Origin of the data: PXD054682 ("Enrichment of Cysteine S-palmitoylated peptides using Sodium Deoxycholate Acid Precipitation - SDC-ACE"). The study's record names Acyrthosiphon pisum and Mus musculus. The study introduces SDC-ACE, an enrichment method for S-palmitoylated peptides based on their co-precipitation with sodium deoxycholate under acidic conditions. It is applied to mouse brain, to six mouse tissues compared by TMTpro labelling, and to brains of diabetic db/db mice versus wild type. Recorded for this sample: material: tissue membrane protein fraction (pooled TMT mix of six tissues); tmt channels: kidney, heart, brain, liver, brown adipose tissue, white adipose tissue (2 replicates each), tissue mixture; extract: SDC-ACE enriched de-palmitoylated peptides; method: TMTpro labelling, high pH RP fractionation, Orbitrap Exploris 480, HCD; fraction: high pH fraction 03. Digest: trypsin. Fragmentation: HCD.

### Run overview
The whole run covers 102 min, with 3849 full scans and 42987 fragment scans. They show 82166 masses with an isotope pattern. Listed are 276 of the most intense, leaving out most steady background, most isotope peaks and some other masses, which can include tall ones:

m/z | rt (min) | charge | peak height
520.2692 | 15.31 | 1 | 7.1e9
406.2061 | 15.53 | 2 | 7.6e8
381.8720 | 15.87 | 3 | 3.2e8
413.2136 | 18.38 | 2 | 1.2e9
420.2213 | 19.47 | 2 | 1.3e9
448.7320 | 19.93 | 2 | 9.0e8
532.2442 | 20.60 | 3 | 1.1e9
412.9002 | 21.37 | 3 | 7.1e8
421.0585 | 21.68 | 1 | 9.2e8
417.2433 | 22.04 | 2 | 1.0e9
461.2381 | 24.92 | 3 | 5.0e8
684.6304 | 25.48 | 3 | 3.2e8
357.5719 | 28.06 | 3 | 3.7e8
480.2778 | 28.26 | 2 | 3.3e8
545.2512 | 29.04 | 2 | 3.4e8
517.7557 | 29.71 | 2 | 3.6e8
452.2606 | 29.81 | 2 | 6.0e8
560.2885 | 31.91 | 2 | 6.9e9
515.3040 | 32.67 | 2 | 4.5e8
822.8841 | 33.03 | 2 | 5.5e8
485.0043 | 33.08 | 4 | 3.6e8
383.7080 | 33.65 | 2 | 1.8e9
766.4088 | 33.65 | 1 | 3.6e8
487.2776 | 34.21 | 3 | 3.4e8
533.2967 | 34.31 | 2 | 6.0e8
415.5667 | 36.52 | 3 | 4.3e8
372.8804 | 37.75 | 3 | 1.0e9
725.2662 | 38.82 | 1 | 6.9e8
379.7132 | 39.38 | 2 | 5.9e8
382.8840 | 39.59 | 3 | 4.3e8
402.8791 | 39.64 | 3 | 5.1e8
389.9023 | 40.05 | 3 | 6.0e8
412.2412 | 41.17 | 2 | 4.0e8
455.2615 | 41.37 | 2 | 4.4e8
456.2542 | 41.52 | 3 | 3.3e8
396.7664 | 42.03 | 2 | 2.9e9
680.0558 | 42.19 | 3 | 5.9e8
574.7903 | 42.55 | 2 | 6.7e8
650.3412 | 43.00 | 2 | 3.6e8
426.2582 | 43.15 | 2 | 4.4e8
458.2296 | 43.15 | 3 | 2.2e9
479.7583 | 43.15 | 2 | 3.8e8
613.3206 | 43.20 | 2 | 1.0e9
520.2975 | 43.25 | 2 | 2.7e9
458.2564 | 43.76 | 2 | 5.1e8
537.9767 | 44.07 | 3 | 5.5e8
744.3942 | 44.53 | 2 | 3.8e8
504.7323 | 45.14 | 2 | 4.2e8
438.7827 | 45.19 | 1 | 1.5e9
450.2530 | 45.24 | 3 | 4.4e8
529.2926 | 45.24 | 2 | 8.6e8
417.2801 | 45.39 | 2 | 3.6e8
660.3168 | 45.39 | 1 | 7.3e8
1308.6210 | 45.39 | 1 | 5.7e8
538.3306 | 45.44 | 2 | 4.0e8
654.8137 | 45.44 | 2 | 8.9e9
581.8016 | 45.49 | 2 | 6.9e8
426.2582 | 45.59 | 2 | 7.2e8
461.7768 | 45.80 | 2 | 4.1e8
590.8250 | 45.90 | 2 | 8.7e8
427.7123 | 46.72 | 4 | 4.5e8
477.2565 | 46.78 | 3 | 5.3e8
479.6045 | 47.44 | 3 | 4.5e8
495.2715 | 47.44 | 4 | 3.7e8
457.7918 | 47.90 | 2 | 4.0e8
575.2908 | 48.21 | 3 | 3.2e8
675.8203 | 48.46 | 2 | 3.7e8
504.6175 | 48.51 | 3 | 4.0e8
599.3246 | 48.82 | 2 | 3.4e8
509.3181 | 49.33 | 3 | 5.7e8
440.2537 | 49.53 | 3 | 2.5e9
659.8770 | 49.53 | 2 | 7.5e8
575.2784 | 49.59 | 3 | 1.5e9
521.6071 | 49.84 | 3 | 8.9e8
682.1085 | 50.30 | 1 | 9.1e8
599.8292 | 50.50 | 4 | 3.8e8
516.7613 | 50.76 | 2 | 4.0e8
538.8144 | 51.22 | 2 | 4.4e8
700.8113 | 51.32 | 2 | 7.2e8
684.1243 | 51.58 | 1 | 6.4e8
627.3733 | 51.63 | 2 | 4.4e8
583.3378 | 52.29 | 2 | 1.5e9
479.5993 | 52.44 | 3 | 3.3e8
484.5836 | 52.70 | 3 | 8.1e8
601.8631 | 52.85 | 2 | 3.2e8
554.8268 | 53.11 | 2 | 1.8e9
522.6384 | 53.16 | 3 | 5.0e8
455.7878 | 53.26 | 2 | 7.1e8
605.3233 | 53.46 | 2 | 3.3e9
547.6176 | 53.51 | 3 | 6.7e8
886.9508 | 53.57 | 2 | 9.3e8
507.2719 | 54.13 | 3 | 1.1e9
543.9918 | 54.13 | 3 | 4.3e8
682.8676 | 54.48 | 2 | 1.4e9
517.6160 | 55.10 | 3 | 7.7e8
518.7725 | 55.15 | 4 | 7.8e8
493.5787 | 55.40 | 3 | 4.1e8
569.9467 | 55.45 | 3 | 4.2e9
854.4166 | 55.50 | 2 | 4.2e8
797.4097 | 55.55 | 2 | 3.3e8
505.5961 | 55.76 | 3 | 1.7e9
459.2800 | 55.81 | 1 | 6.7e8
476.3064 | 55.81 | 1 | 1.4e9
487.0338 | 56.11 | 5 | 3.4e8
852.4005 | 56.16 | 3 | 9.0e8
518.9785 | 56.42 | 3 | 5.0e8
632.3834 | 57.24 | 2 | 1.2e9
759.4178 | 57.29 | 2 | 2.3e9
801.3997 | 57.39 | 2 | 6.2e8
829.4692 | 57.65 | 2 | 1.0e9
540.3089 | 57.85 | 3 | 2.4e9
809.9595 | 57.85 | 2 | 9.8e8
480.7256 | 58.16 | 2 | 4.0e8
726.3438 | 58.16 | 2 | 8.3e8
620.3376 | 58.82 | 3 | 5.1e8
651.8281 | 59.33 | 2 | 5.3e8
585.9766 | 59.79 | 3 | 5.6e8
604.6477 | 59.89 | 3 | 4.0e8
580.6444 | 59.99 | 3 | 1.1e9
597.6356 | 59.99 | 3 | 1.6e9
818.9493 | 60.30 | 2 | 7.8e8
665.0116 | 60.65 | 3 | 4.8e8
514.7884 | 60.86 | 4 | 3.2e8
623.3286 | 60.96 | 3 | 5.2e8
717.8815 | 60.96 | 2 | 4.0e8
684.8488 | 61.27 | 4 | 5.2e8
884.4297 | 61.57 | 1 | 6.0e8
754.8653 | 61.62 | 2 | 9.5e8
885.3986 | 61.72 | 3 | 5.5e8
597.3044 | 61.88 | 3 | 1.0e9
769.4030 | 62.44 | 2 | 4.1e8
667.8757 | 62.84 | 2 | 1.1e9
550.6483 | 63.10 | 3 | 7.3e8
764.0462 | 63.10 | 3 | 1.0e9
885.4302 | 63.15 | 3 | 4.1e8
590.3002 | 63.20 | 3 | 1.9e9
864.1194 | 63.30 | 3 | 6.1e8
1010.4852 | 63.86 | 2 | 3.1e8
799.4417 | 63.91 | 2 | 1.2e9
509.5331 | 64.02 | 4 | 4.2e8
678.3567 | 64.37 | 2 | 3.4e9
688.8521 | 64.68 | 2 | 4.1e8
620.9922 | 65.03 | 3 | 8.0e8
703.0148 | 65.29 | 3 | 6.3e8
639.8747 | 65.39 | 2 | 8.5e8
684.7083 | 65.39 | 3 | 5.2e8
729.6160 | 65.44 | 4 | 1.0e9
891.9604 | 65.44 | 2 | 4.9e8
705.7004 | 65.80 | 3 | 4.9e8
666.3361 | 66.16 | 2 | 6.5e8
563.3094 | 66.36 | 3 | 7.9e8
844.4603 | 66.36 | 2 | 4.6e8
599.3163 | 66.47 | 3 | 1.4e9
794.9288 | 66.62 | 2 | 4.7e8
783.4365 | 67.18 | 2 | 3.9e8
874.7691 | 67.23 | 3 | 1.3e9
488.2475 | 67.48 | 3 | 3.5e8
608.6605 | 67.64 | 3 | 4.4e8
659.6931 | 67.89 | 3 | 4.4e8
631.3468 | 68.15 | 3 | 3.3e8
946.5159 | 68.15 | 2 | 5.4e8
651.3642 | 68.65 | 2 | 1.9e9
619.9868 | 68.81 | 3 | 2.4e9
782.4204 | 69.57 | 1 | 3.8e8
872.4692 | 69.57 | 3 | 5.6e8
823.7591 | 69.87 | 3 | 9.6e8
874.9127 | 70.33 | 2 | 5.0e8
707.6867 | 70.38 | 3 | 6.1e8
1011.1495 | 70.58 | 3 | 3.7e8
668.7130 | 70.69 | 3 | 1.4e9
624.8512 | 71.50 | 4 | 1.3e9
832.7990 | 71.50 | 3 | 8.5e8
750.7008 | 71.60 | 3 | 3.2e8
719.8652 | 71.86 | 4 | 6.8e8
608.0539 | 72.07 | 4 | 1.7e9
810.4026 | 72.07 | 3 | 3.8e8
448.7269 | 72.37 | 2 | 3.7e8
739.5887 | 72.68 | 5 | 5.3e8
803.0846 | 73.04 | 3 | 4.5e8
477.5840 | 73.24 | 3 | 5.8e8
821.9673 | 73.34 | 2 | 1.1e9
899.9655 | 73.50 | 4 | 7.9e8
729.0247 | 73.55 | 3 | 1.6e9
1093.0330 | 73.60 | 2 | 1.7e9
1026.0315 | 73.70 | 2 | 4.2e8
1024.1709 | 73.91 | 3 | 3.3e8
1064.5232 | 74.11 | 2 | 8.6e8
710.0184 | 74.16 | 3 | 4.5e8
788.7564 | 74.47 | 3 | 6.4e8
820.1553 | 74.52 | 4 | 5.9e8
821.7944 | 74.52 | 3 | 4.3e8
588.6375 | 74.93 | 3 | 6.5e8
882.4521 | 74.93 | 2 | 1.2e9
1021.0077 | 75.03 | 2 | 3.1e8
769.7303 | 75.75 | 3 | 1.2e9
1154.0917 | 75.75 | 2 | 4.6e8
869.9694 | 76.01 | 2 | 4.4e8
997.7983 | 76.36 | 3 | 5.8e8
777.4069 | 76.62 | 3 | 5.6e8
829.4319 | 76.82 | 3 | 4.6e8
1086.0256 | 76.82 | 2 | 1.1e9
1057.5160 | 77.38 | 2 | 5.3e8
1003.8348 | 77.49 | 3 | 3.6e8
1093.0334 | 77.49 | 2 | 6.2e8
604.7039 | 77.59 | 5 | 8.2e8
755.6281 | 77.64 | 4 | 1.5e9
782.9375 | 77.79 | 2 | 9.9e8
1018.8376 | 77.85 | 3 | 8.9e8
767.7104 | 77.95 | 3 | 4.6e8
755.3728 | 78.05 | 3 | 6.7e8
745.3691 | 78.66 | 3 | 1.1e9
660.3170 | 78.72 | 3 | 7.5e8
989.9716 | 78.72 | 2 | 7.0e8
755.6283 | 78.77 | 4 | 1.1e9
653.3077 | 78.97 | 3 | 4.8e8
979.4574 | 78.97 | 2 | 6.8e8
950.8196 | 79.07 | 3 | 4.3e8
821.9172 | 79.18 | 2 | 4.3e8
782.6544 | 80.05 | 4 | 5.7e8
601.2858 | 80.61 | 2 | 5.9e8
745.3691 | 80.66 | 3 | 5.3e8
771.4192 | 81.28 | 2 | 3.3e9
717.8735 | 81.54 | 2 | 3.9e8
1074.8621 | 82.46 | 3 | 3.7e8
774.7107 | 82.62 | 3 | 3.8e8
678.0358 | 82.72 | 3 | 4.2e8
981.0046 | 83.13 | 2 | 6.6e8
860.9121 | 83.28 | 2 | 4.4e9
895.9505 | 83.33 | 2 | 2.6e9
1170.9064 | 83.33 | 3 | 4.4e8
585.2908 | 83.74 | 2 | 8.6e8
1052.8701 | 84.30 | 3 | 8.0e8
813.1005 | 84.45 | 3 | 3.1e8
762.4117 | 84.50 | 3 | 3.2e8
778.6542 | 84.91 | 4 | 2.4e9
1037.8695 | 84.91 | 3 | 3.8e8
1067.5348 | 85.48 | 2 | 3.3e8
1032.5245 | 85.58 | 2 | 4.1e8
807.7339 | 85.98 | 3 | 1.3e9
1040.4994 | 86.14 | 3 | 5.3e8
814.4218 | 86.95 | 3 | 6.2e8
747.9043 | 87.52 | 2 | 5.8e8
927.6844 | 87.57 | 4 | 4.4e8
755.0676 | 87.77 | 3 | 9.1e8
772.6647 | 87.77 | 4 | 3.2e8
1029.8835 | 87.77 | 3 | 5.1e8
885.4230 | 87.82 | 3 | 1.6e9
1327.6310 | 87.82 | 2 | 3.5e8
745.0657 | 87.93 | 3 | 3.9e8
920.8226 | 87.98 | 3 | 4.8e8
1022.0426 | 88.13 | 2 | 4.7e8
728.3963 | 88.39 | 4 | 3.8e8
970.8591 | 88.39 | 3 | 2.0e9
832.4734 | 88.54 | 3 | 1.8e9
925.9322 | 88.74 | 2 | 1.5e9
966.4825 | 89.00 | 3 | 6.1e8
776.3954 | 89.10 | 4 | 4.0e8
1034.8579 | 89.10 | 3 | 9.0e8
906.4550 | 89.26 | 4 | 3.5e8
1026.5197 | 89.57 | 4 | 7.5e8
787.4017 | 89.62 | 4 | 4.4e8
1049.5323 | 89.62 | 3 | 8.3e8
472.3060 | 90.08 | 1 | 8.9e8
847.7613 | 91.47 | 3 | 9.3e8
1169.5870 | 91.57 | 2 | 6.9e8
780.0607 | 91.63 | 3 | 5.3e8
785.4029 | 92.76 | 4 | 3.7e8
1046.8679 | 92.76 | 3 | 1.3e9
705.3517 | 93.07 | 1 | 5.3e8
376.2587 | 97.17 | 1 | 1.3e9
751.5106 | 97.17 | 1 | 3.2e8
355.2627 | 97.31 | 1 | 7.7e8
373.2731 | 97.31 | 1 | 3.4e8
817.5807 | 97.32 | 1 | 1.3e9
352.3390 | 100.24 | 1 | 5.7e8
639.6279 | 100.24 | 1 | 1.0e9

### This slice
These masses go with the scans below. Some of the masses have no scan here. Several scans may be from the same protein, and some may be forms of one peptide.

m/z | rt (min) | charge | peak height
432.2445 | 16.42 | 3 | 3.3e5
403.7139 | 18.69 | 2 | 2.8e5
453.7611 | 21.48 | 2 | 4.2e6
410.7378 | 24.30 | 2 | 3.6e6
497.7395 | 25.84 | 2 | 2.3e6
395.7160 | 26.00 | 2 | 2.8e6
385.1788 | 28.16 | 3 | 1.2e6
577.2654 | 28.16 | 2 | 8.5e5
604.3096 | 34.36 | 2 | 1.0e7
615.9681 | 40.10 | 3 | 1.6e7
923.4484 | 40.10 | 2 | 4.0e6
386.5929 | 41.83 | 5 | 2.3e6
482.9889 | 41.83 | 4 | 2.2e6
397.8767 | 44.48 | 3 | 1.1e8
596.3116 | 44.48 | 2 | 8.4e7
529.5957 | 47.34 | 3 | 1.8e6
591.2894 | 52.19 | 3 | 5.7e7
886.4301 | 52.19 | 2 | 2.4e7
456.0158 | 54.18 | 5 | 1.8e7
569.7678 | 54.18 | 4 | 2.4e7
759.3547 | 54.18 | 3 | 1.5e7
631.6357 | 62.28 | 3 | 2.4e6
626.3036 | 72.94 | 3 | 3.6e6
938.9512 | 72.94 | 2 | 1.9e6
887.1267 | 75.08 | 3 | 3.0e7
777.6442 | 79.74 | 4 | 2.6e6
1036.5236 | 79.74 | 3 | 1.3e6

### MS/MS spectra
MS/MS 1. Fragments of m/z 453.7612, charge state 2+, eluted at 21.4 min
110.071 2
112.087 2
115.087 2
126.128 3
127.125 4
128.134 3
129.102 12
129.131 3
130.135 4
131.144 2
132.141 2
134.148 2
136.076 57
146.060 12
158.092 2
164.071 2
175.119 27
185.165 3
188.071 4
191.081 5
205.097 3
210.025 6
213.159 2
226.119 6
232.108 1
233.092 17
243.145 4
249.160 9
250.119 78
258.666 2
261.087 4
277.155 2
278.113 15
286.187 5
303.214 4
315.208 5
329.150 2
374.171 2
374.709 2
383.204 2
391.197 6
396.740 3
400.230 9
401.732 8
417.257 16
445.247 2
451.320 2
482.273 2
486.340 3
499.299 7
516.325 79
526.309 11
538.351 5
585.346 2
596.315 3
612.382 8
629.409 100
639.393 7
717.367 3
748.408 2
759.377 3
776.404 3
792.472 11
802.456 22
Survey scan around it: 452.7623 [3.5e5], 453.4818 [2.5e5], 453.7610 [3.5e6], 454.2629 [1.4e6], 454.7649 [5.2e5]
Interpretation: NYIVNKR (high, 99%)
Ions assigned: 112.087 -> imm R-NH3, 136.076 -> imm Y, 158.092 -> y1-NH3, 175.119 -> y1, 185.165 -> internal IV-CO, 213.159 -> internal IV, 243.145 -> internal NK, 249.160 -> internal YI-CO, 250.119 -> a2, 258.666 -> y4 2+, 261.087 -> b2-NH3, 277.155 -> internal YI, 278.113 -> b2, 286.187 -> y2-NH3, 303.214 -> y2, 315.208 -> y5 2+, 374.171 -> b3-NH3, 391.197 -> b3, 396.740 -> y6 2+, 400.230 -> y3-NH3, 417.257 -> y3, 445.247 -> precursor-NH3 2+, 499.299 -> y4-NH3, 516.325 -> y4, 612.382 -> y5-NH3, 629.409 -> y5, 792.472 -> y6

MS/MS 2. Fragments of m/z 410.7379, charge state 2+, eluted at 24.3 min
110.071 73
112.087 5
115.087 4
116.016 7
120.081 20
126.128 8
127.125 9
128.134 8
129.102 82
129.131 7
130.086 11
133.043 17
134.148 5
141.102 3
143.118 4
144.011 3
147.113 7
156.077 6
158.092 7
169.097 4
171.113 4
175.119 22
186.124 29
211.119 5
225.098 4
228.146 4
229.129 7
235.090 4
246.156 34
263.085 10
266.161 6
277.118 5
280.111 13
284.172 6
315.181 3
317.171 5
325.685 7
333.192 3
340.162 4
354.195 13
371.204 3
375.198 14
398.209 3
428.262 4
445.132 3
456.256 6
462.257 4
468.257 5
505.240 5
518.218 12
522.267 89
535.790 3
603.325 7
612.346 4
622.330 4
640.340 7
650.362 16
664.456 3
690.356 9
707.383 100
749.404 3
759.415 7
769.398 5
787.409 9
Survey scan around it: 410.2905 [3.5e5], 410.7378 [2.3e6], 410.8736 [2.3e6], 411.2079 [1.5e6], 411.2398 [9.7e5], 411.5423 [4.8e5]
Interpretation: IGKFEAR (high, 99%)
Ions assigned: 112.087 -> imm R-NH3, 120.081 -> imm F, 143.118 -> a2, 158.092 -> y1-NH3, 171.113 -> b2, 175.119 -> y1, 186.124 -> internal GK, 228.146 -> y2-H2O, 229.129 -> y2-NH3, 246.156 -> y2, 277.118 -> internal FE, 317.171 -> y5-NH3 2+, 325.685 -> y5 2+, 333.192 -> internal GKF, 354.195 -> y6 2+, 375.198 -> y3, 428.262 -> b4-H2O, 505.240 -> y4-NH3, 522.267 -> y4, 650.362 -> y5, 690.356 -> y6-NH3, 707.383 -> y6

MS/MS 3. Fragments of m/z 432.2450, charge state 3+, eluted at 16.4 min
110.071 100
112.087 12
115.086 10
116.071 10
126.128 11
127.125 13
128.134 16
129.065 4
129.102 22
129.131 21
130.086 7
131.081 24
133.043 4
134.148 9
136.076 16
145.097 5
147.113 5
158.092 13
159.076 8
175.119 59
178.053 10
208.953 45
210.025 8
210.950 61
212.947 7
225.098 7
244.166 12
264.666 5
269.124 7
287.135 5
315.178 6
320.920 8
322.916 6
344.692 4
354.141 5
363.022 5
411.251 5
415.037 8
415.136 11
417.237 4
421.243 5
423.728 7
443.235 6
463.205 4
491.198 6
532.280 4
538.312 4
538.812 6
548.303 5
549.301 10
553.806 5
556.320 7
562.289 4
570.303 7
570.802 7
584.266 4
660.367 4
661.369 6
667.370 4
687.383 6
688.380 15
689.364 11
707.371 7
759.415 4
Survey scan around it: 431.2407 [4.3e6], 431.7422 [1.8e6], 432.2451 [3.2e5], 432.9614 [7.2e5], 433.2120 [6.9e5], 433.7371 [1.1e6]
Interpretation: none found

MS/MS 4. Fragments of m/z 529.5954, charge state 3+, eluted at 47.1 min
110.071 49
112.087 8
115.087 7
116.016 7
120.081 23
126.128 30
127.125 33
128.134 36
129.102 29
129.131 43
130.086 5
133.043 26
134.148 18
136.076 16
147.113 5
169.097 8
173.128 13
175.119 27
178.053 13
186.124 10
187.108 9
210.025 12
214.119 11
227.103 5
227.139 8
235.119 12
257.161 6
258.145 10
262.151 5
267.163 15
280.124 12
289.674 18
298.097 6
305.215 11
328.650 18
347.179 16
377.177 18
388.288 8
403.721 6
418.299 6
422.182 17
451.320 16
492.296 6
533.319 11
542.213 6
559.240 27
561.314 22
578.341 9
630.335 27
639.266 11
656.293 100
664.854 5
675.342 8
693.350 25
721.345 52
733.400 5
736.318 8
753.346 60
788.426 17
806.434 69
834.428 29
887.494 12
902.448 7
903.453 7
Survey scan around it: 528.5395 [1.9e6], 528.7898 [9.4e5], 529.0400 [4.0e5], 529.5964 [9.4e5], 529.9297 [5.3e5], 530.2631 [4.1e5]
Interpretation: SIRGFC(+57.02)LPPHC(+57.02)SR (high, 99%)
Ions assigned: 110.071 -> imm H, 112.087 -> imm R-NH3, 120.081 -> imm F, 133.043 -> imm C(cam), 173.128 -> a2, 175.119 -> y1, 235.119 -> internal PH, 262.151 -> y2, 280.124 -> y4 2+, 298.097 -> internal HC(+57.02), 328.650 -> y5 2+, 377.177 -> y6 2+, 422.182 -> y3, 533.319 -> a5, 542.213 -> y4-NH3, 559.240 -> y4, 561.314 -> b5, 639.266 -> y5-NH3, 656.293 -> y5, 693.350 -> a6, 721.345 -> b6, 736.318 -> y6-NH3, 753.346 -> y6, 806.434 -> a7, 834.428 -> b7

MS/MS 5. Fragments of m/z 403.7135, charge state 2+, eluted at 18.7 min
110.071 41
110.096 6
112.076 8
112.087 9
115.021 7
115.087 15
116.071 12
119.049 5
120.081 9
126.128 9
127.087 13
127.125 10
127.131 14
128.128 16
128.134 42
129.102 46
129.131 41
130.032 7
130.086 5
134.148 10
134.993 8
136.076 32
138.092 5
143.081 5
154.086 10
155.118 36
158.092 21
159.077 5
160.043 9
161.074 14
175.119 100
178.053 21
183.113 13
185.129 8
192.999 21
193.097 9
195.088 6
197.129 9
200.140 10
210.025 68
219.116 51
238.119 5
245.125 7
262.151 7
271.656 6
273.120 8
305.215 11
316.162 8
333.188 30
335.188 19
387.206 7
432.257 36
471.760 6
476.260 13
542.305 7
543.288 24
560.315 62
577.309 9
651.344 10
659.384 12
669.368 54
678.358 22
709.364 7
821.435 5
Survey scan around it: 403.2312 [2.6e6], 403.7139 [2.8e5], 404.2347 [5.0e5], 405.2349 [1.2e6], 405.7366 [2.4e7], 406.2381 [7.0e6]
Interpretation: M(+15.99)VQVASR (high, 99%)
Ions assigned: 112.087 -> imm R-NH3, 158.092 -> y1-NH3, 175.119 -> y1, 183.113 -> b2-CH4SO, 219.116 -> a2, 245.125 -> y2-NH3, 262.151 -> y2, 271.656 -> y5-H2O 2+, 316.162 -> y3-NH3, 333.188 -> y3, 432.257 -> y4, 542.305 -> y5-H2O, 543.288 -> y5-NH3, 560.315 -> y5, 659.384 -> y6

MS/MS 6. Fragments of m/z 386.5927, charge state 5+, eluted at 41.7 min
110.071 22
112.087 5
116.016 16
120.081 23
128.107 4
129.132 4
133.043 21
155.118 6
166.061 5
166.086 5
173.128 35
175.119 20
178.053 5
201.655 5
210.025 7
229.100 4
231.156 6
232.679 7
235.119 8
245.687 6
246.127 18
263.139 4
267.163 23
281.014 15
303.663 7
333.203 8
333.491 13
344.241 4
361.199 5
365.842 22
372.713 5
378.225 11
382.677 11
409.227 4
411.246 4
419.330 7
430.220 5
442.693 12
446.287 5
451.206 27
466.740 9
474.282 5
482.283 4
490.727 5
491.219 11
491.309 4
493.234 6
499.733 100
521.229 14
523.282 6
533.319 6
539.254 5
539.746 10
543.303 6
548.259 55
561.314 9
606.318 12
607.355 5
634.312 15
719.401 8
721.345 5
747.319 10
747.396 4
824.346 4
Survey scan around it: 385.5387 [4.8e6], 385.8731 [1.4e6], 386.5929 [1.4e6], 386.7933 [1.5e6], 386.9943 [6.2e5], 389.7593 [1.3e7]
Relative to scan 4, this peptide measures about 342.16 Da heavier. Recurring here: scan 4's b5, b6 and y1. Moved by the same mass, divided by the ion's charge: scan 4's y4 2+ to 451.206 (y7 2+ here), y5 2+ to 499.733 (y8 2+ here), y6 2+ to 548.259 (y9 2+ here).
Interpretation: SIRGFC(+57.02)LPPHC(+57.02)SRGER (fairly high, 90%)
Ions assigned: 110.071 -> imm H, 112.087 -> imm R-NH3, 120.081 -> imm F, 133.043 -> imm C(cam), 173.128 -> a2, 175.119 -> y1, 235.119 -> internal PH, 333.491 -> y8 3+, 361.199 -> internal RGF, 365.842 -> y9 3+, 382.677 -> y6 2+, 442.693 -> y7-NH3 2+, 451.206 -> y7 2+, 474.282 -> internal IRGF, 490.727 -> y8-H2O 2+, 491.219 -> y8-NH3 2+, 499.733 -> y8 2+, 521.229 -> internal RGFC(+57.02), 533.319 -> a5, 539.254 -> y9-H2O 2+, 539.746 -> y9-NH3 2+, 543.303 -> b5-H2O, 548.259 -> y9 2+, 561.314 -> b5, 721.345 -> b6, 747.319 -> y6-NH3

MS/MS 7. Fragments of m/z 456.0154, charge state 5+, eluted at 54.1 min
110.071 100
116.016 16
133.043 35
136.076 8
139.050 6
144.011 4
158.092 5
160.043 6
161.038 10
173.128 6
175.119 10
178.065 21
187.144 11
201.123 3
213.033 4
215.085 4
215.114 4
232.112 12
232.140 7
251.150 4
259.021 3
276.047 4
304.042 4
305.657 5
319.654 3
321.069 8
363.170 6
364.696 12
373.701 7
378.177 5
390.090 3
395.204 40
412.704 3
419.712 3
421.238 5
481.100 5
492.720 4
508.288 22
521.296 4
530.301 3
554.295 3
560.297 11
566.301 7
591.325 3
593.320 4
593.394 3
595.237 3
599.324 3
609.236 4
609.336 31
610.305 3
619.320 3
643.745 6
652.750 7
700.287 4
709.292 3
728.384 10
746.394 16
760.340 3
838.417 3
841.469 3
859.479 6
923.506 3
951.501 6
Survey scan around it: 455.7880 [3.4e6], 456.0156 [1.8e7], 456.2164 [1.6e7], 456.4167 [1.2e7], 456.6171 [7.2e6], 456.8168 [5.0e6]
Interpretation: C(+57.02)C(+57.02)C(+57.02)VADRTGHSLLHTLYGR (high, 99%)
Ions assigned: 110.071 -> imm H, 133.043 -> a1, 136.076 -> imm Y, 158.092 -> y1-NH3, 173.128 -> internal SL-CO, 175.119 -> y1, 201.123 -> internal SL, 215.114 -> y2-NH3, 232.140 -> y2, 251.150 -> internal LH, 321.069 -> b2, 364.696 -> y6-H2O 2+, 373.701 -> y6 2+, 378.177 -> y3-NH3, 395.204 -> y3, 421.238 -> y7-H2O 2+, 481.100 -> b3, 508.288 -> y4, 521.296 -> y9-H2O 2+, 530.301 -> y9 2+, 566.301 -> y15 3+, 591.325 -> y5-H2O, 599.324 -> y16 3+, 609.236 -> b10 2+, 609.336 -> y5, 643.745 -> b11-H2O 2+, 652.750 -> b11 2+, 700.287 -> b12-H2O 2+, 709.292 -> b12 2+, 728.384 -> y6-H2O, 746.394 -> y6, 841.469 -> y7-H2O, 859.479 -> y7

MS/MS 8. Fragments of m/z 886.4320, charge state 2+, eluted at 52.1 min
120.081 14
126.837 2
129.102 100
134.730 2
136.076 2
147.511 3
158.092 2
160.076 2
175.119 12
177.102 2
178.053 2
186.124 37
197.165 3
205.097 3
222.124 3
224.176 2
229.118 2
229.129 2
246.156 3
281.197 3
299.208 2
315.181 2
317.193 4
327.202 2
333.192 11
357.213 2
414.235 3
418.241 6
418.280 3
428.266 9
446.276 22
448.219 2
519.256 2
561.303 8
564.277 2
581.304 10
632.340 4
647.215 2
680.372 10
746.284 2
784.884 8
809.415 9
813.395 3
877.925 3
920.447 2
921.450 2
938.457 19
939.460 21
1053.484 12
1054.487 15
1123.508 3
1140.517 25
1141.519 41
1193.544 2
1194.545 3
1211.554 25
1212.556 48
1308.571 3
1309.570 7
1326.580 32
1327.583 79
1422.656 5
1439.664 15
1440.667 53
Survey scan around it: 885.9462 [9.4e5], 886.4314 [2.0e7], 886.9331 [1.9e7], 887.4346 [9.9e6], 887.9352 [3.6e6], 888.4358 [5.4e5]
Interpretation: FGKLDASDEEVYTAAR (high, 99%)
Ions assigned: 120.081 -> imm F, 136.076 -> imm Y, 158.092 -> y1-NH3, 175.119 -> y1, 177.102 -> a2, 205.097 -> b2, 229.129 -> y2-NH3, 246.156 -> y2, 299.208 -> internal GKL, 315.181 -> b3-H2O, 317.193 -> y3, 333.192 -> b3, 357.213 -> internal KLD, 414.235 -> internal GKLD, 418.241 -> y4, 418.280 -> a4, 428.266 -> b4-H2O, 446.276 -> b4, 561.303 -> b5, 564.277 -> y5-NH3, 581.304 -> y5, 632.340 -> b6, 680.372 -> y6, 809.415 -> y7, 920.447 -> y8-H2O, 921.450 -> y8-H2O iso1, 938.457 -> y8, 939.460 -> y8 iso1, 1053.484 -> y9, 1054.487 -> y9 iso1, 1140.517 -> y10, 1193.544 -> y11-H2O, 1211.554 -> y11, 1308.571 -> y12-H2O, 1326.580 -> y12, 1439.664 -> y13

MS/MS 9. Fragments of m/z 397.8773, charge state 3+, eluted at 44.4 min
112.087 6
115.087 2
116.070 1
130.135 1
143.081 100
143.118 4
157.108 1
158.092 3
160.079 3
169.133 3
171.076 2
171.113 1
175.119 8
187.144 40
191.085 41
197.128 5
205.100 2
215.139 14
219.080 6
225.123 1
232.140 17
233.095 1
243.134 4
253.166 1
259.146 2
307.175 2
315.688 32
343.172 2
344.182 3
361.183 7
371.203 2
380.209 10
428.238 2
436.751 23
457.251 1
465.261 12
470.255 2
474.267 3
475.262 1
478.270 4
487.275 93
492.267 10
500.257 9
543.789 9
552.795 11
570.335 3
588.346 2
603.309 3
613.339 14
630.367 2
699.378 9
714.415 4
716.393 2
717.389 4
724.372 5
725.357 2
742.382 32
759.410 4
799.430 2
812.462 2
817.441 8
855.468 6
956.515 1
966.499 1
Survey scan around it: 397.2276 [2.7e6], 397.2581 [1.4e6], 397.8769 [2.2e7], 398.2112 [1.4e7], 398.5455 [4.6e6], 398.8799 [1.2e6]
Interpretation: SMTLEIREGR (high, 99%)
Ions assigned: 112.087 -> imm R-NH3, 157.108 -> y1-H2O, 158.092 -> y1-NH3, 175.119 -> y1, 187.144 -> internal TL-CO, 191.085 -> a2, 197.128 -> internal TL-H2O, 205.100 -> internal MT-CO, 215.139 -> internal TL, 219.080 -> b2, 225.123 -> internal LE-H2O, 232.140 -> y2, 233.095 -> internal MT, 243.134 -> internal LE, 259.146 -> y4 2+, 307.175 -> y5-NH3 2+, 315.688 -> y5 2+, 343.172 -> y3-H2O, 344.182 -> internal TLE, 361.183 -> y3, 371.203 -> y6-H2O 2+, 380.209 -> y6 2+, 428.238 -> y7-NH3 2+, 436.751 -> y7 2+, 478.270 -> y8-H2O 2+, 487.275 -> y8 2+, 500.257 -> y4-NH3, 543.789 -> y9-H2O 2+, 552.795 -> y9 2+, 613.339 -> y5-NH3, 630.367 -> y5, 742.382 -> y6-NH3, 759.410 -> y6, 855.468 -> y7-NH3, 956.515 -> y8-NH3

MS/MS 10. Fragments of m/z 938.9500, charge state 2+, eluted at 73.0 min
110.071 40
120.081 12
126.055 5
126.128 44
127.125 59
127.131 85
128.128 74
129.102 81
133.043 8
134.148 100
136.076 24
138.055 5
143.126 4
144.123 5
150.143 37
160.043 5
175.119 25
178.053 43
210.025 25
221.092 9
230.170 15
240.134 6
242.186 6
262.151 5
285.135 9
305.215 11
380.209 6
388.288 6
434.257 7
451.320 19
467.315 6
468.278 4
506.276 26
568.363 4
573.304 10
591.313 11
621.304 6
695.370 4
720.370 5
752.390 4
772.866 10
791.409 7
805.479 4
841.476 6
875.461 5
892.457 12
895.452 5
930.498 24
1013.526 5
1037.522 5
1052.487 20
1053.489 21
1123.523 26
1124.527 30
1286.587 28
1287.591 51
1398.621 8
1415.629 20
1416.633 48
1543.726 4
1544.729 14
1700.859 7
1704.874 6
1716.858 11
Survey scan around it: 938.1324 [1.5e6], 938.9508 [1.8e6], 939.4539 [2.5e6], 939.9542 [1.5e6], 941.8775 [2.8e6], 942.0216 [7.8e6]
Interpretation: YGIKEYAC(+57.02)TAVDMISR (high, 99%)
Ions assigned: 133.043 -> imm C(cam), 136.076 -> imm Y, 175.119 -> y1, 221.092 -> b2, 262.151 -> y2, 506.276 -> y4, 573.304 -> b5-H2O, 591.313 -> b5, 621.304 -> y5, 720.370 -> y6, 791.409 -> y7, 892.457 -> y8, 1052.487 -> y9, 1053.489 -> y9 iso1, 1123.523 -> y10, 1124.527 -> y10 iso1, 1286.587 -> y11, 1415.629 -> y12, 1543.726 -> y13

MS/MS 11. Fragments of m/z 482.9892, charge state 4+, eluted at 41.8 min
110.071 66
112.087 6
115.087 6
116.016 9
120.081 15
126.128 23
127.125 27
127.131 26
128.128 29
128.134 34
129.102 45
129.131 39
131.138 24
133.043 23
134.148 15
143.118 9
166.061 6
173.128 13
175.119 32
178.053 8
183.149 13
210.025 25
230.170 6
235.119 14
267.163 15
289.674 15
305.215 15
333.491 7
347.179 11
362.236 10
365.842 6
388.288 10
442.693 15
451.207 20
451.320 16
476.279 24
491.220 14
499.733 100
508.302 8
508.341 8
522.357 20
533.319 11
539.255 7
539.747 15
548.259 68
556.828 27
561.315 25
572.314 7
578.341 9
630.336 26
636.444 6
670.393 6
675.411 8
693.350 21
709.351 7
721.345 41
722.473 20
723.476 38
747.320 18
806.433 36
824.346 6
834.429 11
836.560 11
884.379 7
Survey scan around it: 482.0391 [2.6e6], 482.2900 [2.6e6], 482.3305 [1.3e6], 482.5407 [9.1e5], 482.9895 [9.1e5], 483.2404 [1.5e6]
The same neutral mass as scan 6, in a different charge state and at about the same time. Shared peaks include that scan's b5, b6, y1, y7 2+, y8 2+, y8 3+, y9 2+ and y9 3+.
Interpretation: SIRGFC(+57.02)LPPHC(+57.02)SRGER (fairly high, 90%)
Ions assigned: 110.071 -> imm H, 112.087 -> imm R-NH3, 120.081 -> imm F, 133.043 -> imm C(cam), 173.128 -> a2, 175.119 -> y1, 333.491 -> y8 3+, 365.842 -> y9 3+, 442.693 -> y7-NH3 2+, 451.207 -> y7 2+, 491.220 -> y8-NH3 2+, 499.733 -> y8 2+, 533.319 -> a5, 539.255 -> y9-H2O 2+, 539.747 -> y9-NH3 2+, 548.259 -> y9 2+, 561.315 -> b5, 693.350 -> a6, 721.345 -> b6, 747.320 -> y6-NH3, 806.433 -> a7, 834.429 -> b7, 884.379 -> y7-NH3

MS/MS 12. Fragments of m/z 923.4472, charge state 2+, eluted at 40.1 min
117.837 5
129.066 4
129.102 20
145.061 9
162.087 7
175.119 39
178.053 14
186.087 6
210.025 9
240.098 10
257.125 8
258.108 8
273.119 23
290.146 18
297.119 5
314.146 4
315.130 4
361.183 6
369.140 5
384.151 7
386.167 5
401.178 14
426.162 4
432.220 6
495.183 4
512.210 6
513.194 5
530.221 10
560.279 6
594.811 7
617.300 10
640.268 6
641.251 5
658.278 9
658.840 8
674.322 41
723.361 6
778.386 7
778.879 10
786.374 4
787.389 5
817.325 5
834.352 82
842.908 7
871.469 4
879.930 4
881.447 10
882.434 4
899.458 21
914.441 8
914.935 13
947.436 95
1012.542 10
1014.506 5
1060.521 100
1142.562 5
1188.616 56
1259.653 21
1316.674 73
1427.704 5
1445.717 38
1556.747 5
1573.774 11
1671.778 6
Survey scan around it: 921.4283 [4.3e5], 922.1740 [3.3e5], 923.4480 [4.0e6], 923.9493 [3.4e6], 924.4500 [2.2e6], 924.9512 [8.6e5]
Interpretation: SGQQEGAKLLC(+57.02)GGGAAADR (high, 99%)
Ions assigned: 129.066 -> internal GA, 145.061 -> b2, 175.119 -> y1, 186.087 -> internal GQ, 240.098 -> internal QE-H2O, 257.125 -> internal QQ, 258.108 -> internal QE, 273.119 -> b3, 290.146 -> y2, 297.119 -> internal QEG-H2O, 314.146 -> internal GQQ, 315.130 -> internal QEG, 361.183 -> y3, 384.151 -> b4-NH3, 386.167 -> internal QQE, 401.178 -> b4, 432.220 -> y4, 512.210 -> b5-H2O, 513.194 -> b5-NH3, 530.221 -> b5, 560.279 -> y6, 594.811 -> y12 2+, 617.300 -> y7, 640.268 -> b7-H2O, 641.251 -> b7-NH3, 658.278 -> b7, 658.840 -> y14 2+, 674.322 -> y8, 723.361 -> y15 2+, 778.386 -> y16-H2O 2+, 778.879 -> b17 2+, 786.374 -> b8, 787.389 -> y16 2+, 817.325 -> y9-NH3, 834.352 -> y9, 842.908 -> y17-NH3 2+, 871.469 -> a9, 879.930 -> y18 2+, 881.447 -> b9-H2O, 882.434 -> b9-NH3, 899.458 -> b9, 914.441 -> precursor-H2O 2+, 914.935 -> precursor-NH3 2+, 947.436 -> y10, 1012.542 -> b10, 1060.521 -> y11, 1188.616 -> y12, 1259.653 -> y13, 1316.674 -> y14, 1427.704 -> y15-H2O, 1445.717 -> y15, 1556.747 -> b17, 1573.774 -> y16, 1671.778 -> b18

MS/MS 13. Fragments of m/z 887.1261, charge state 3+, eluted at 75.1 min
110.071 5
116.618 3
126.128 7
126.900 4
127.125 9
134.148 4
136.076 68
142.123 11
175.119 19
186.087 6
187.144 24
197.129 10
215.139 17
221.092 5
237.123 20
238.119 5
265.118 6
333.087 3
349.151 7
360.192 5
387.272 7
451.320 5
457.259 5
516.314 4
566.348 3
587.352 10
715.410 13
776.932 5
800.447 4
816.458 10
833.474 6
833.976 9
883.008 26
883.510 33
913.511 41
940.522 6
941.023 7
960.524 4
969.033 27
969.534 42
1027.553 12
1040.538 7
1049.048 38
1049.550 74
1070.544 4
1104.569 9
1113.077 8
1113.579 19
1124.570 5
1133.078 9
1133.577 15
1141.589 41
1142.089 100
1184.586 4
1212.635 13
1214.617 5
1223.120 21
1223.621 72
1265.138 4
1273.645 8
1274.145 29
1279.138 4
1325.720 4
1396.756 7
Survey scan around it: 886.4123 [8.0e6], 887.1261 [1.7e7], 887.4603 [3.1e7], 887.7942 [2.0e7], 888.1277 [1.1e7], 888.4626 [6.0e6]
Interpretation: ITYGQC(+57.02)GDVLRALGQNPTQAEVLR (high, 99%)
Ions assigned: 136.076 -> imm Y, 175.119 -> y1, 186.087 -> internal GQ, 187.144 -> a2, 197.129 -> b2-H2O, 215.139 -> b2, 221.092 -> internal YG, 237.123 -> internal TY-CO, 265.118 -> internal TY, 333.087 -> internal C(+57.02)GD, 349.151 -> internal YGQ, 360.192 -> b3-H2O, 387.272 -> y3, 457.259 -> y8 2+, 516.314 -> y4, 587.352 -> y5, 715.410 -> y6, 776.932 -> y14 2+, 816.458 -> y7, 833.474 -> y15 2+, 833.976 -> y15 2+ iso1, 883.008 -> y16 2+, 883.510 -> y16 2+ iso1, 913.511 -> y8, 940.522 -> y17 2+, 941.023 -> y17 2+ iso1, 960.524 -> y18-NH3 2+, 969.033 -> y18 2+, 969.534 -> y18 2+ iso1, 1027.553 -> y9, 1040.538 -> y19-NH3 2+, 1049.048 -> y19 2+, 1049.550 -> y19 2+ iso1, 1104.569 -> y20-NH3 2+, 1113.077 -> y20 2+, 1113.579 -> y20 2+ iso1, 1133.078 -> y21-NH3 2+, 1133.577 -> y21-NH3 2+ iso1, 1141.589 -> y21 2+, 1142.089 -> y21 2+ iso1, 1212.635 -> y11, 1214.617 -> y22-NH3 2+, 1223.120 -> y22 2+, 1265.138 -> y23-NH3 2+, 1273.645 -> y23 2+, 1325.720 -> y12, 1396.756 -> y13

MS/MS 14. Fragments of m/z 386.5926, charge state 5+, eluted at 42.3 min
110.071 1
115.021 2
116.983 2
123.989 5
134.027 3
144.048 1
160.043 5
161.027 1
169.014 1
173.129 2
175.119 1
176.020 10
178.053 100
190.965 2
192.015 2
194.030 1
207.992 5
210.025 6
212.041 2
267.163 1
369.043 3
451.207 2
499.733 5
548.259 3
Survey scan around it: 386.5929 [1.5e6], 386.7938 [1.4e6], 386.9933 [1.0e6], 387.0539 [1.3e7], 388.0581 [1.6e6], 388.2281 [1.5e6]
The same precursor as scan 6. Recurring here: scan 6's y1, y7 2+, y8 2+ and y9 2+.
Interpretation: SIRGFC(+57.02)LPPHC(+57.02)SRGER (fairly high, 90%)
Ions assigned: 110.071 -> imm H, 173.129 -> a2, 175.119 -> y1, 451.207 -> y7 2+, 499.733 -> y8 2+, 548.259 -> y9 2+

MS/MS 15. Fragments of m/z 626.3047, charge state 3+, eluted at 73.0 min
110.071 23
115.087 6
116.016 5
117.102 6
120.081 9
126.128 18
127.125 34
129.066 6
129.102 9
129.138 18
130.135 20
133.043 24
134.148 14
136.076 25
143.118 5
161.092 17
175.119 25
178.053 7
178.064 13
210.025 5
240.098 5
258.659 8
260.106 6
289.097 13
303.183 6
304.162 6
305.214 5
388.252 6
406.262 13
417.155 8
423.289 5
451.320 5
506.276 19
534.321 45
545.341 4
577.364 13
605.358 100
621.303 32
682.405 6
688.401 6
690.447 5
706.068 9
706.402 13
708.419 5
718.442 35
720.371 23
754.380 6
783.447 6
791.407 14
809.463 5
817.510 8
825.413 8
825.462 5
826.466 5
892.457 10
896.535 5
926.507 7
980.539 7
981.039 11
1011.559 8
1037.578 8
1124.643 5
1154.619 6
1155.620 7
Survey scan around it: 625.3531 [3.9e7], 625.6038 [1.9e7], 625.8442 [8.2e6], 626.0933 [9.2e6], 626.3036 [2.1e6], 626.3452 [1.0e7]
The same neutral mass as scan 10, in a different charge state and at about the same time. The peaks in common include that scan's y1, y4, y5, y6, y7 and y8.
Interpretation: YGIKEYAC(+57.02)TAVDMISR (high, 99%)
Ions assigned: 133.043 -> imm C(cam), 136.076 -> imm Y, 175.119 -> y1, 506.276 -> y4, 621.303 -> y5, 720.371 -> y6, 754.380 -> b6, 791.407 -> y7, 825.413 -> b7, 892.457 -> y8

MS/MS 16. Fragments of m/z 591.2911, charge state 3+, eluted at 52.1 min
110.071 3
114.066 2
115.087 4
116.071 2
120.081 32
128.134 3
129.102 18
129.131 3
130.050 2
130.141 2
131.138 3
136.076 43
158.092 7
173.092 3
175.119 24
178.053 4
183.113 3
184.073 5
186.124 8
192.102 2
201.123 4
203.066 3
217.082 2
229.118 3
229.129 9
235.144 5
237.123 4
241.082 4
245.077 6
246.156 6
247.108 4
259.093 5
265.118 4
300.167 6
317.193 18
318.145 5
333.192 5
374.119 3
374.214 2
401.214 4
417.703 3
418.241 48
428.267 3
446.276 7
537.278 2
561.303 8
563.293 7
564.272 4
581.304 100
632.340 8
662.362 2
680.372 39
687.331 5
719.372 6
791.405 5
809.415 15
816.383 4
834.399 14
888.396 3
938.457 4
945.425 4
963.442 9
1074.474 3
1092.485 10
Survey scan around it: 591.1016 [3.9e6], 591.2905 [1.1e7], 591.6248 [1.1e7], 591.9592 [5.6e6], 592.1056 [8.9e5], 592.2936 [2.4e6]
The same neutral mass as scan 8, at another charge and at about the same time. Recurring here: that scan's y1, y2, y3, y4, y5, y6, y7 and y8.
Interpretation: FGKLDASDEEVYTAAR (high, 99%)
Ions assigned: 120.081 -> imm F, 136.076 -> imm Y, 158.092 -> y1-NH3, 173.092 -> internal TA, 175.119 -> y1, 186.124 -> internal GK, 201.123 -> internal LD-CO, 203.066 -> internal SD, 217.082 -> internal DE-CO, 229.118 -> internal LD, 229.129 -> y2-NH3, 237.123 -> internal YT-CO, 241.082 -> internal EE-H2O, 245.077 -> internal DE, 246.156 -> y2, 247.108 -> internal YT-H2O, 259.093 -> internal EE, 265.118 -> internal YT, 300.167 -> y3-NH3, 317.193 -> y3, 333.192 -> b3, 374.119 -> internal DEE, 401.214 -> y4-NH3, 417.703 -> b8 2+, 418.241 -> y4, 428.267 -> b4-H2O, 446.276 -> b4, 561.303 -> b5, 563.293 -> y5-H2O, 564.272 -> y5-NH3, 581.304 -> y5, 632.340 -> b6, 662.362 -> y6-H2O, 680.372 -> y6, 719.372 -> b7, 791.405 -> y7-H2O, 809.415 -> y7, 816.383 -> b8-H2O, 834.399 -> b8, 938.457 -> y8, 945.425 -> b9-H2O, 963.442 -> b9, 1074.474 -> b10-H2O, 1092.485 -> b10

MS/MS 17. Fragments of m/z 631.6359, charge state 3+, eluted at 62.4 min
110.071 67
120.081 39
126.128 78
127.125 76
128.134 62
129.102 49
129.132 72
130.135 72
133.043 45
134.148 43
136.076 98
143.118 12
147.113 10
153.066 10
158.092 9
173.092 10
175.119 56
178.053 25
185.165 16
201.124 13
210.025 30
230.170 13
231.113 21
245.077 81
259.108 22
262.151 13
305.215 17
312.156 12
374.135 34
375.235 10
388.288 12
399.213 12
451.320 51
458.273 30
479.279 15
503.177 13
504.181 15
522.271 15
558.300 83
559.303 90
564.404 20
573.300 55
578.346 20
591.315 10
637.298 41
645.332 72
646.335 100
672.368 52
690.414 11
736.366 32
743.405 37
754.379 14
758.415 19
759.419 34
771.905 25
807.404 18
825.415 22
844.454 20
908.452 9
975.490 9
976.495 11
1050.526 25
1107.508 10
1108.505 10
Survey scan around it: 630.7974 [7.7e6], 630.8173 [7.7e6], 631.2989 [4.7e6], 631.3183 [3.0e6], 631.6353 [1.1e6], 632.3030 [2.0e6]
Relative to scan 15, this peptide measures about 15.99 Da heavier. Recurring here: scan 15's b6, b7 and y1. Moved by the same mass: scan 15's y4 to 522.271, y5 to 637.298, y6 to 736.366, y7 to 807.404, y8 to 908.452.
Interpretation: YGIKEYAC(+57.02)TAVDM(+15.99)ISR (high, 99%)
Ions assigned: 133.043 -> imm C(cam), 136.076 -> imm Y, 158.092 -> y1-NH3, 175.119 -> y1, 262.151 -> y2, 375.235 -> y3, 458.273 -> y4-CH4SO, 522.271 -> y4, 573.300 -> b5-H2O, 591.315 -> b5, 637.298 -> y5, 672.368 -> y6-CH4SO, 736.366 -> y6, 743.405 -> y7-CH4SO, 754.379 -> b6, 807.404 -> y7, 825.415 -> b7, 844.454 -> y8-CH4SO, 908.452 -> y8

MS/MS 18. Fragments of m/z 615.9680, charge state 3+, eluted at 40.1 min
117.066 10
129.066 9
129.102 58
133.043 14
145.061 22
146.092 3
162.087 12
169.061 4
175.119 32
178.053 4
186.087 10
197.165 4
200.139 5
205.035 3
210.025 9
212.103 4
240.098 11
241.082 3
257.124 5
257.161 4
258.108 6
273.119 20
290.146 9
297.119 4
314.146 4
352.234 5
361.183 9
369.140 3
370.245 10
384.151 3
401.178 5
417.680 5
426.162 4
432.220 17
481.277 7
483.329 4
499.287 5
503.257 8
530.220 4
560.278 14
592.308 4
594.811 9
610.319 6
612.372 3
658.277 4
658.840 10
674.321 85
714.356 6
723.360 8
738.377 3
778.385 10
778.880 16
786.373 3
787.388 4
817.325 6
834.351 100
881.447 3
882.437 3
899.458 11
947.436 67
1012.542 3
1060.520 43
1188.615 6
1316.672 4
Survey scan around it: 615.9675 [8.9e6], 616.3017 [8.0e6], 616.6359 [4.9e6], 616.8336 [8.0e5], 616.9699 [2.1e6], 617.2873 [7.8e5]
The same neutral mass as scan 12, in a different charge state and at about the same time. The peaks in common include that scan's y10, y11, y12, y12 2+, y14, y14 2+, y15 2+ and y16 2+.
Interpretation: SGQQEGAKLLC(+57.02)GGGAAADR (high, 99%)
Ions assigned: 117.066 -> a2, 129.066 -> internal GA, 133.043 -> imm C(cam), 145.061 -> b2, 175.119 -> y1, 186.087 -> internal GQ, 200.139 -> internal AK, 240.098 -> internal QE-H2O, 257.124 -> internal QQ, 257.161 -> internal GAK, 258.108 -> internal QE, 273.119 -> b3, 290.146 -> y2, 314.146 -> internal GQQ, 361.183 -> y3, 370.245 -> internal GAKL, 384.151 -> b4-NH3, 401.178 -> b4, 417.680 -> y9 2+, 432.220 -> y4, 503.257 -> y5, 530.220 -> b5, 560.278 -> y6, 594.811 -> y12 2+, 658.277 -> b7, 658.840 -> y14 2+, 674.321 -> y8, 714.356 -> y15-H2O 2+, 723.360 -> y15 2+, 778.385 -> y16-H2O 2+, 778.880 -> b17 2+, 786.373 -> b8, 787.388 -> y16 2+, 817.325 -> y9-NH3, 834.351 -> y9, 881.447 -> b9-H2O, 882.437 -> b9-NH3, 899.458 -> b9, 947.436 -> y10, 1012.542 -> b10, 1060.520 -> y11, 1188.615 -> y12, 1316.672 -> y14

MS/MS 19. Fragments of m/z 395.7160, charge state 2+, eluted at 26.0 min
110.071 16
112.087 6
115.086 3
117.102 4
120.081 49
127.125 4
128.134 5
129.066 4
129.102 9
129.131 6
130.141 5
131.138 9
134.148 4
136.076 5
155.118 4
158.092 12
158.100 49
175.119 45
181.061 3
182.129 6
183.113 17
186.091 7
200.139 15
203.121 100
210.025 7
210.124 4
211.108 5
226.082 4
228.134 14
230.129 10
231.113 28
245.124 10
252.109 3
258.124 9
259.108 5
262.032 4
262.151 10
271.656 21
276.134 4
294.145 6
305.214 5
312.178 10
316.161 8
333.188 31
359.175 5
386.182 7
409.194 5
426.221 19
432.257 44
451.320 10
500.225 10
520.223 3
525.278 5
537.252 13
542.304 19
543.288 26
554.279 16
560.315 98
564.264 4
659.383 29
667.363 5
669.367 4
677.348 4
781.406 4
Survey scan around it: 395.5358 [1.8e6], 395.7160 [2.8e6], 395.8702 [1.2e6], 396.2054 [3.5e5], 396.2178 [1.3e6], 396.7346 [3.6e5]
Relative to scan 5, this peptide measures about 16.00 Da lighter. The peaks in common include that scan's y1, y2, y3, y4, y5 and y6.
Interpretation: MVQVASR (high, 99%)
Ions assigned: 112.087 -> imm R-NH3, 158.092 -> y1-NH3, 175.119 -> y1, 200.139 -> internal VQ-CO, 203.121 -> a2, 228.134 -> internal VQ, 231.113 -> b2, 245.124 -> y2-NH3, 262.151 -> y2, 271.656 -> y5-H2O 2+, 316.161 -> y3-NH3, 333.188 -> y3, 359.175 -> b3, 432.257 -> y4, 542.304 -> y5-H2O, 543.288 -> y5-NH3, 560.315 -> y5, 659.383 -> y6

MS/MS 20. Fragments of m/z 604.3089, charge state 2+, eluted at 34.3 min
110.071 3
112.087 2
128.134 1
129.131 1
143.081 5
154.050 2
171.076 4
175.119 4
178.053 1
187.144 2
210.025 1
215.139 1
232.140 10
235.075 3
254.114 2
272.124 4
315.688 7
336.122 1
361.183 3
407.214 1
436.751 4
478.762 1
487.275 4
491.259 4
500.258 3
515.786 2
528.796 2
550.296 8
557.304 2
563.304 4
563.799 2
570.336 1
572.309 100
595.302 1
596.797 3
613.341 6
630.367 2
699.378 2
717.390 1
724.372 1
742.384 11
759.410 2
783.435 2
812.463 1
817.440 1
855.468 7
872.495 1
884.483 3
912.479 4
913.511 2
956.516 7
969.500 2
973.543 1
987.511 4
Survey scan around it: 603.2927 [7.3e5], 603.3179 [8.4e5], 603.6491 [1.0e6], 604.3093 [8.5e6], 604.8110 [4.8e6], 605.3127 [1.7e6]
Against scan 9, the neutral mass is about 15.99 Da heavier. Shared peaks include scan 9's y1, y2, y3, y5, y5 2+, y6, y7 2+ and y8 2+. Moved by the same mass: scan 9's b2 to 235.075.
Interpretation: SM(+15.99)TLEIREGR (high, 99%)
Ions assigned: 112.087 -> imm R-NH3, 171.076 -> b2-CH4SO, 175.119 -> y1, 232.140 -> y2, 235.075 -> b2, 272.124 -> b3-CH4SO, 315.688 -> y5 2+, 336.122 -> b3, 361.183 -> y3, 436.751 -> y7 2+, 478.762 -> y8-NH3 2+, 487.275 -> y8 2+, 500.258 -> y4-NH3, 572.309 -> precursor-CH4SO 2+, 595.302 -> precursor-H2O 2+, 613.341 -> y5-NH3, 630.367 -> y5, 742.384 -> y6-NH3, 759.410 -> y6, 783.435 -> b7-CH4SO, 855.468 -> y7-NH3, 872.495 -> y7, 912.479 -> b8-CH4SO, 956.516 -> y8-NH3, 969.500 -> b9-CH4SO, 973.543 -> y8

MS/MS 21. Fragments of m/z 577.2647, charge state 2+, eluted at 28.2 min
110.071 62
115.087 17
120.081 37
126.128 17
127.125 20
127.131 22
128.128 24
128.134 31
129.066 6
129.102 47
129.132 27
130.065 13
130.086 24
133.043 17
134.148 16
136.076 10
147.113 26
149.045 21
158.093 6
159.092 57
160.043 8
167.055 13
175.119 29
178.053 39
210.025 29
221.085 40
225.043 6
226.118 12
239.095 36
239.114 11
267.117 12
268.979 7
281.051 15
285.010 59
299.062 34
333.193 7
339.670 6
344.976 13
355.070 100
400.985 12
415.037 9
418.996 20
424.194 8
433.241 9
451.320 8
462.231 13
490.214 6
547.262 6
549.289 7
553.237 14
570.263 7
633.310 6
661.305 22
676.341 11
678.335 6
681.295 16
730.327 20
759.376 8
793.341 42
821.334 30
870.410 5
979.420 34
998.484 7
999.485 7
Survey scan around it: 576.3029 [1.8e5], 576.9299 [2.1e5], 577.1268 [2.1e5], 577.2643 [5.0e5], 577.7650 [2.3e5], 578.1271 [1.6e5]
Interpretation: FNRENC(+57.02)WK (fairly high, 95%)
Ions assigned: 120.081 -> imm F, 129.102 -> y1-H2O, 130.086 -> y1-NH3, 133.043 -> imm C(cam), 147.113 -> y1, 159.092 -> imm W, 333.193 -> y2, 547.262 -> b4, 633.310 -> a5, 661.305 -> b5, 793.341 -> a6, 821.334 -> b6

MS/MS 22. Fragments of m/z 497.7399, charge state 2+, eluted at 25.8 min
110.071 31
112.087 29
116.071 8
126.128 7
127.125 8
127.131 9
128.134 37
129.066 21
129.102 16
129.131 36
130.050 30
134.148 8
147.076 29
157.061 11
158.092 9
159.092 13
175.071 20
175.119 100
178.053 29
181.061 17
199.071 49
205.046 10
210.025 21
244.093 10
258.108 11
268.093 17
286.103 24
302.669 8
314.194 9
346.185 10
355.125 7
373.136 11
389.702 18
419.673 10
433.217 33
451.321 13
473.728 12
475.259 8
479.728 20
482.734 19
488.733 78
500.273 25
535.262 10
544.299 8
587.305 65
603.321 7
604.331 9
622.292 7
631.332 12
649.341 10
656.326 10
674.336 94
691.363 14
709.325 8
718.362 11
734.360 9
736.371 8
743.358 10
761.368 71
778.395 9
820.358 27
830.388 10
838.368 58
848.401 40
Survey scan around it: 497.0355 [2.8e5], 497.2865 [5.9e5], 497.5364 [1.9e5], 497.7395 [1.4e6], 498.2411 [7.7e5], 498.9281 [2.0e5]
Interpretation: (+42.01)-SSSSSWRR (high, 99%)
Ions assigned: 112.087 -> imm R-NH3, 130.050 -> b1, 147.076 -> internal SS-CO, 157.061 -> internal SS-H2O, 158.092 -> y1-NH3, 159.092 -> imm W, 175.071 -> internal SS, 175.119 -> y1, 199.071 -> b2-H2O, 286.103 -> b3-H2O, 302.669 -> y4 2+, 314.194 -> y2-NH3, 346.185 -> y5 2+, 373.136 -> b4-H2O, 389.702 -> y6 2+, 433.217 -> y7 2+, 488.733 -> precursor-H2O 2+, 500.273 -> y3-NH3, 587.305 -> y4-NH3, 604.331 -> y4, 674.336 -> y5-NH3, 691.363 -> y5, 761.368 -> y6-NH3, 778.395 -> y6, 820.358 -> b7, 848.401 -> y7-NH3

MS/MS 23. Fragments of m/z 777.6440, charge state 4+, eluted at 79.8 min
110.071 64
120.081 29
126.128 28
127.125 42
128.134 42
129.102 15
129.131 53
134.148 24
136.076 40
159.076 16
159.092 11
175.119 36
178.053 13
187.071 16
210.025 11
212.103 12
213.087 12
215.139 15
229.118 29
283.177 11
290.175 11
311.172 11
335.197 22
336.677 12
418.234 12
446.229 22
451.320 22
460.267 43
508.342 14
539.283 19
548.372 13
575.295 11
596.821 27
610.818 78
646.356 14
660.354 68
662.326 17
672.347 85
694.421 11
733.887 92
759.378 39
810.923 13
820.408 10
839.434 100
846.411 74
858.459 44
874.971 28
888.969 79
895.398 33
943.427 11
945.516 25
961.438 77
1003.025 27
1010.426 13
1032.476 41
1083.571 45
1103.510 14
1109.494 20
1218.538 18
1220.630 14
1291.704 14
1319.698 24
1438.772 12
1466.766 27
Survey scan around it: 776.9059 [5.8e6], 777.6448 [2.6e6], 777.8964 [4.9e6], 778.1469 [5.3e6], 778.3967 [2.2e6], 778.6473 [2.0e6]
Interpretation: AQNQRFLPGAHVFPGGVLDAADSSPDWVR (high, 99%)
Ions assigned: 110.071 -> imm H, 120.081 -> imm F, 159.076 -> internal DA-CO, 159.092 -> imm W, 175.119 -> y1, 187.071 -> internal DA, 212.103 -> internal PGG, 213.087 -> internal PD, 229.118 -> internal LD, 311.172 -> internal PGGV, 336.677 -> y5 2+, 460.267 -> y3, 539.283 -> internal PGGVLD, 575.295 -> y4, 610.818 -> b11 2+, 660.354 -> b12 2+, 672.347 -> y5, 733.887 -> b13 2+, 759.378 -> y6, 810.923 -> b15 2+, 839.434 -> b16 2+, 846.411 -> y7, 858.459 -> b7, 888.969 -> b17 2+, 943.427 -> y8-H2O, 945.516 -> b18 2+, 961.438 -> y8, 1003.025 -> b19 2+, 1032.476 -> y9, 1083.571 -> b10, 1103.510 -> y10, 1218.538 -> y11, 1220.630 -> b11, 1291.704 -> a12, 1319.698 -> b12, 1438.772 -> a13, 1466.766 -> b13

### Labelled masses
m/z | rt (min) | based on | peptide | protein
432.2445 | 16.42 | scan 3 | unlabelled | -
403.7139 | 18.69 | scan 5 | M(+15.99)VQVASR | Xdh
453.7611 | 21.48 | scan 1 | NYIVNKR | Nudt19
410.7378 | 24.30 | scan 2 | IGKFEAR | Eif3i
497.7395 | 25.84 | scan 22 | (+42.01)-SSSSSWRR | Nudt19
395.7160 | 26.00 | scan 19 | MVQVASR | Xdh
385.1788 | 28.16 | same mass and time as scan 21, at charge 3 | FNRENC(+57.02)WK | Xdh
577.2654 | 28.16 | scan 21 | FNRENC(+57.02)WK | Xdh
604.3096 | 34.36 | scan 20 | SM(+15.99)TLEIREGR | Sdha
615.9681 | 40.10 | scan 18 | SGQQEGAKLLC(+57.02)GGGAAADR | Aldh2
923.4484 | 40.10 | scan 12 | SGQQEGAKLLC(+57.02)GGGAAADR | Aldh2
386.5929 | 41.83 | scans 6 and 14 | SIRGFC(+57.02)LPPHC(+57.02)SRGER | Ckb
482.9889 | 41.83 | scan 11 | SIRGFC(+57.02)LPPHC(+57.02)SRGER | Ckb
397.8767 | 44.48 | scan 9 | SMTLEIREGR | Sdha
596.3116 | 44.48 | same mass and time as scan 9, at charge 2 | SMTLEIREGR | Sdha
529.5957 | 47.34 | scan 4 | SIRGFC(+57.02)LPPHC(+57.02)SR | Ckb
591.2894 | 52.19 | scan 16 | FGKLDASDEEVYTAAR | Abcb8
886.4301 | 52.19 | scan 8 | FGKLDASDEEVYTAAR | Abcb8
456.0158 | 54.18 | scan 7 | C(+57.02)C(+57.02)C(+57.02)VADRTGHSLLHTLYGR | Sdha
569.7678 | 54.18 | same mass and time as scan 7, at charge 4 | C(+57.02)C(+57.02)C(+57.02)VADRTGHSLLHTLYGR | Sdha
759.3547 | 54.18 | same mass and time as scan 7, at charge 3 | C(+57.02)C(+57.02)C(+57.02)VADRTGHSLLHTLYGR | Sdha
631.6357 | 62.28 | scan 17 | YGIKEYAC(+57.02)TAVDM(+15.99)ISR | Gpd2
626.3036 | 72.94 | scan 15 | YGIKEYAC(+57.02)TAVDMISR | Gpd2
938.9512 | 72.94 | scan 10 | YGIKEYAC(+57.02)TAVDMISR | Gpd2
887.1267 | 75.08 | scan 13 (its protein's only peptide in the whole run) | ITYGQC(+57.02)GDVLRALGQNPTQAEVLR | Myl3 (rests on one peptide)
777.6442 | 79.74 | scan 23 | AQNQRFLPGAHVFPGGVLDAADSSPDWVR | Nudt19
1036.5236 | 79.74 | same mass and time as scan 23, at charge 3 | AQNQRFLPGAHVFPGGVLDAADSSPDWVR | Nudt19

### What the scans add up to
- Scans 1, 22 and 23: 3 peptides of Acyl-coenzyme A diphosphatase NUDT19 (Nudt19, P11930). These scans cover residues 2-9, 35-63 and 346-352 of its 357 residues.
- Scans 4, 6, 11 and 14: 2 peptides of Creatine kinase B-type (Ckb, Q04447). These scans cover residues 136-151 of its 381 residues.
- Scans 5, 19 and 21: 2 peptides of Xanthine dehydrogenase/oxidase (Xdh, Q00519). These scans cover residues 990-997 and 1049-1055 of its 1335 residues.
- Scans 7, 9 and 20: 2 peptides of Succinate dehydrogenase [ubiquinone] flavoprotein subunit, mitochondrial (Sdha, Q8K2B3). These scans cover residues 189-207 and 346-355 of its 664 residues.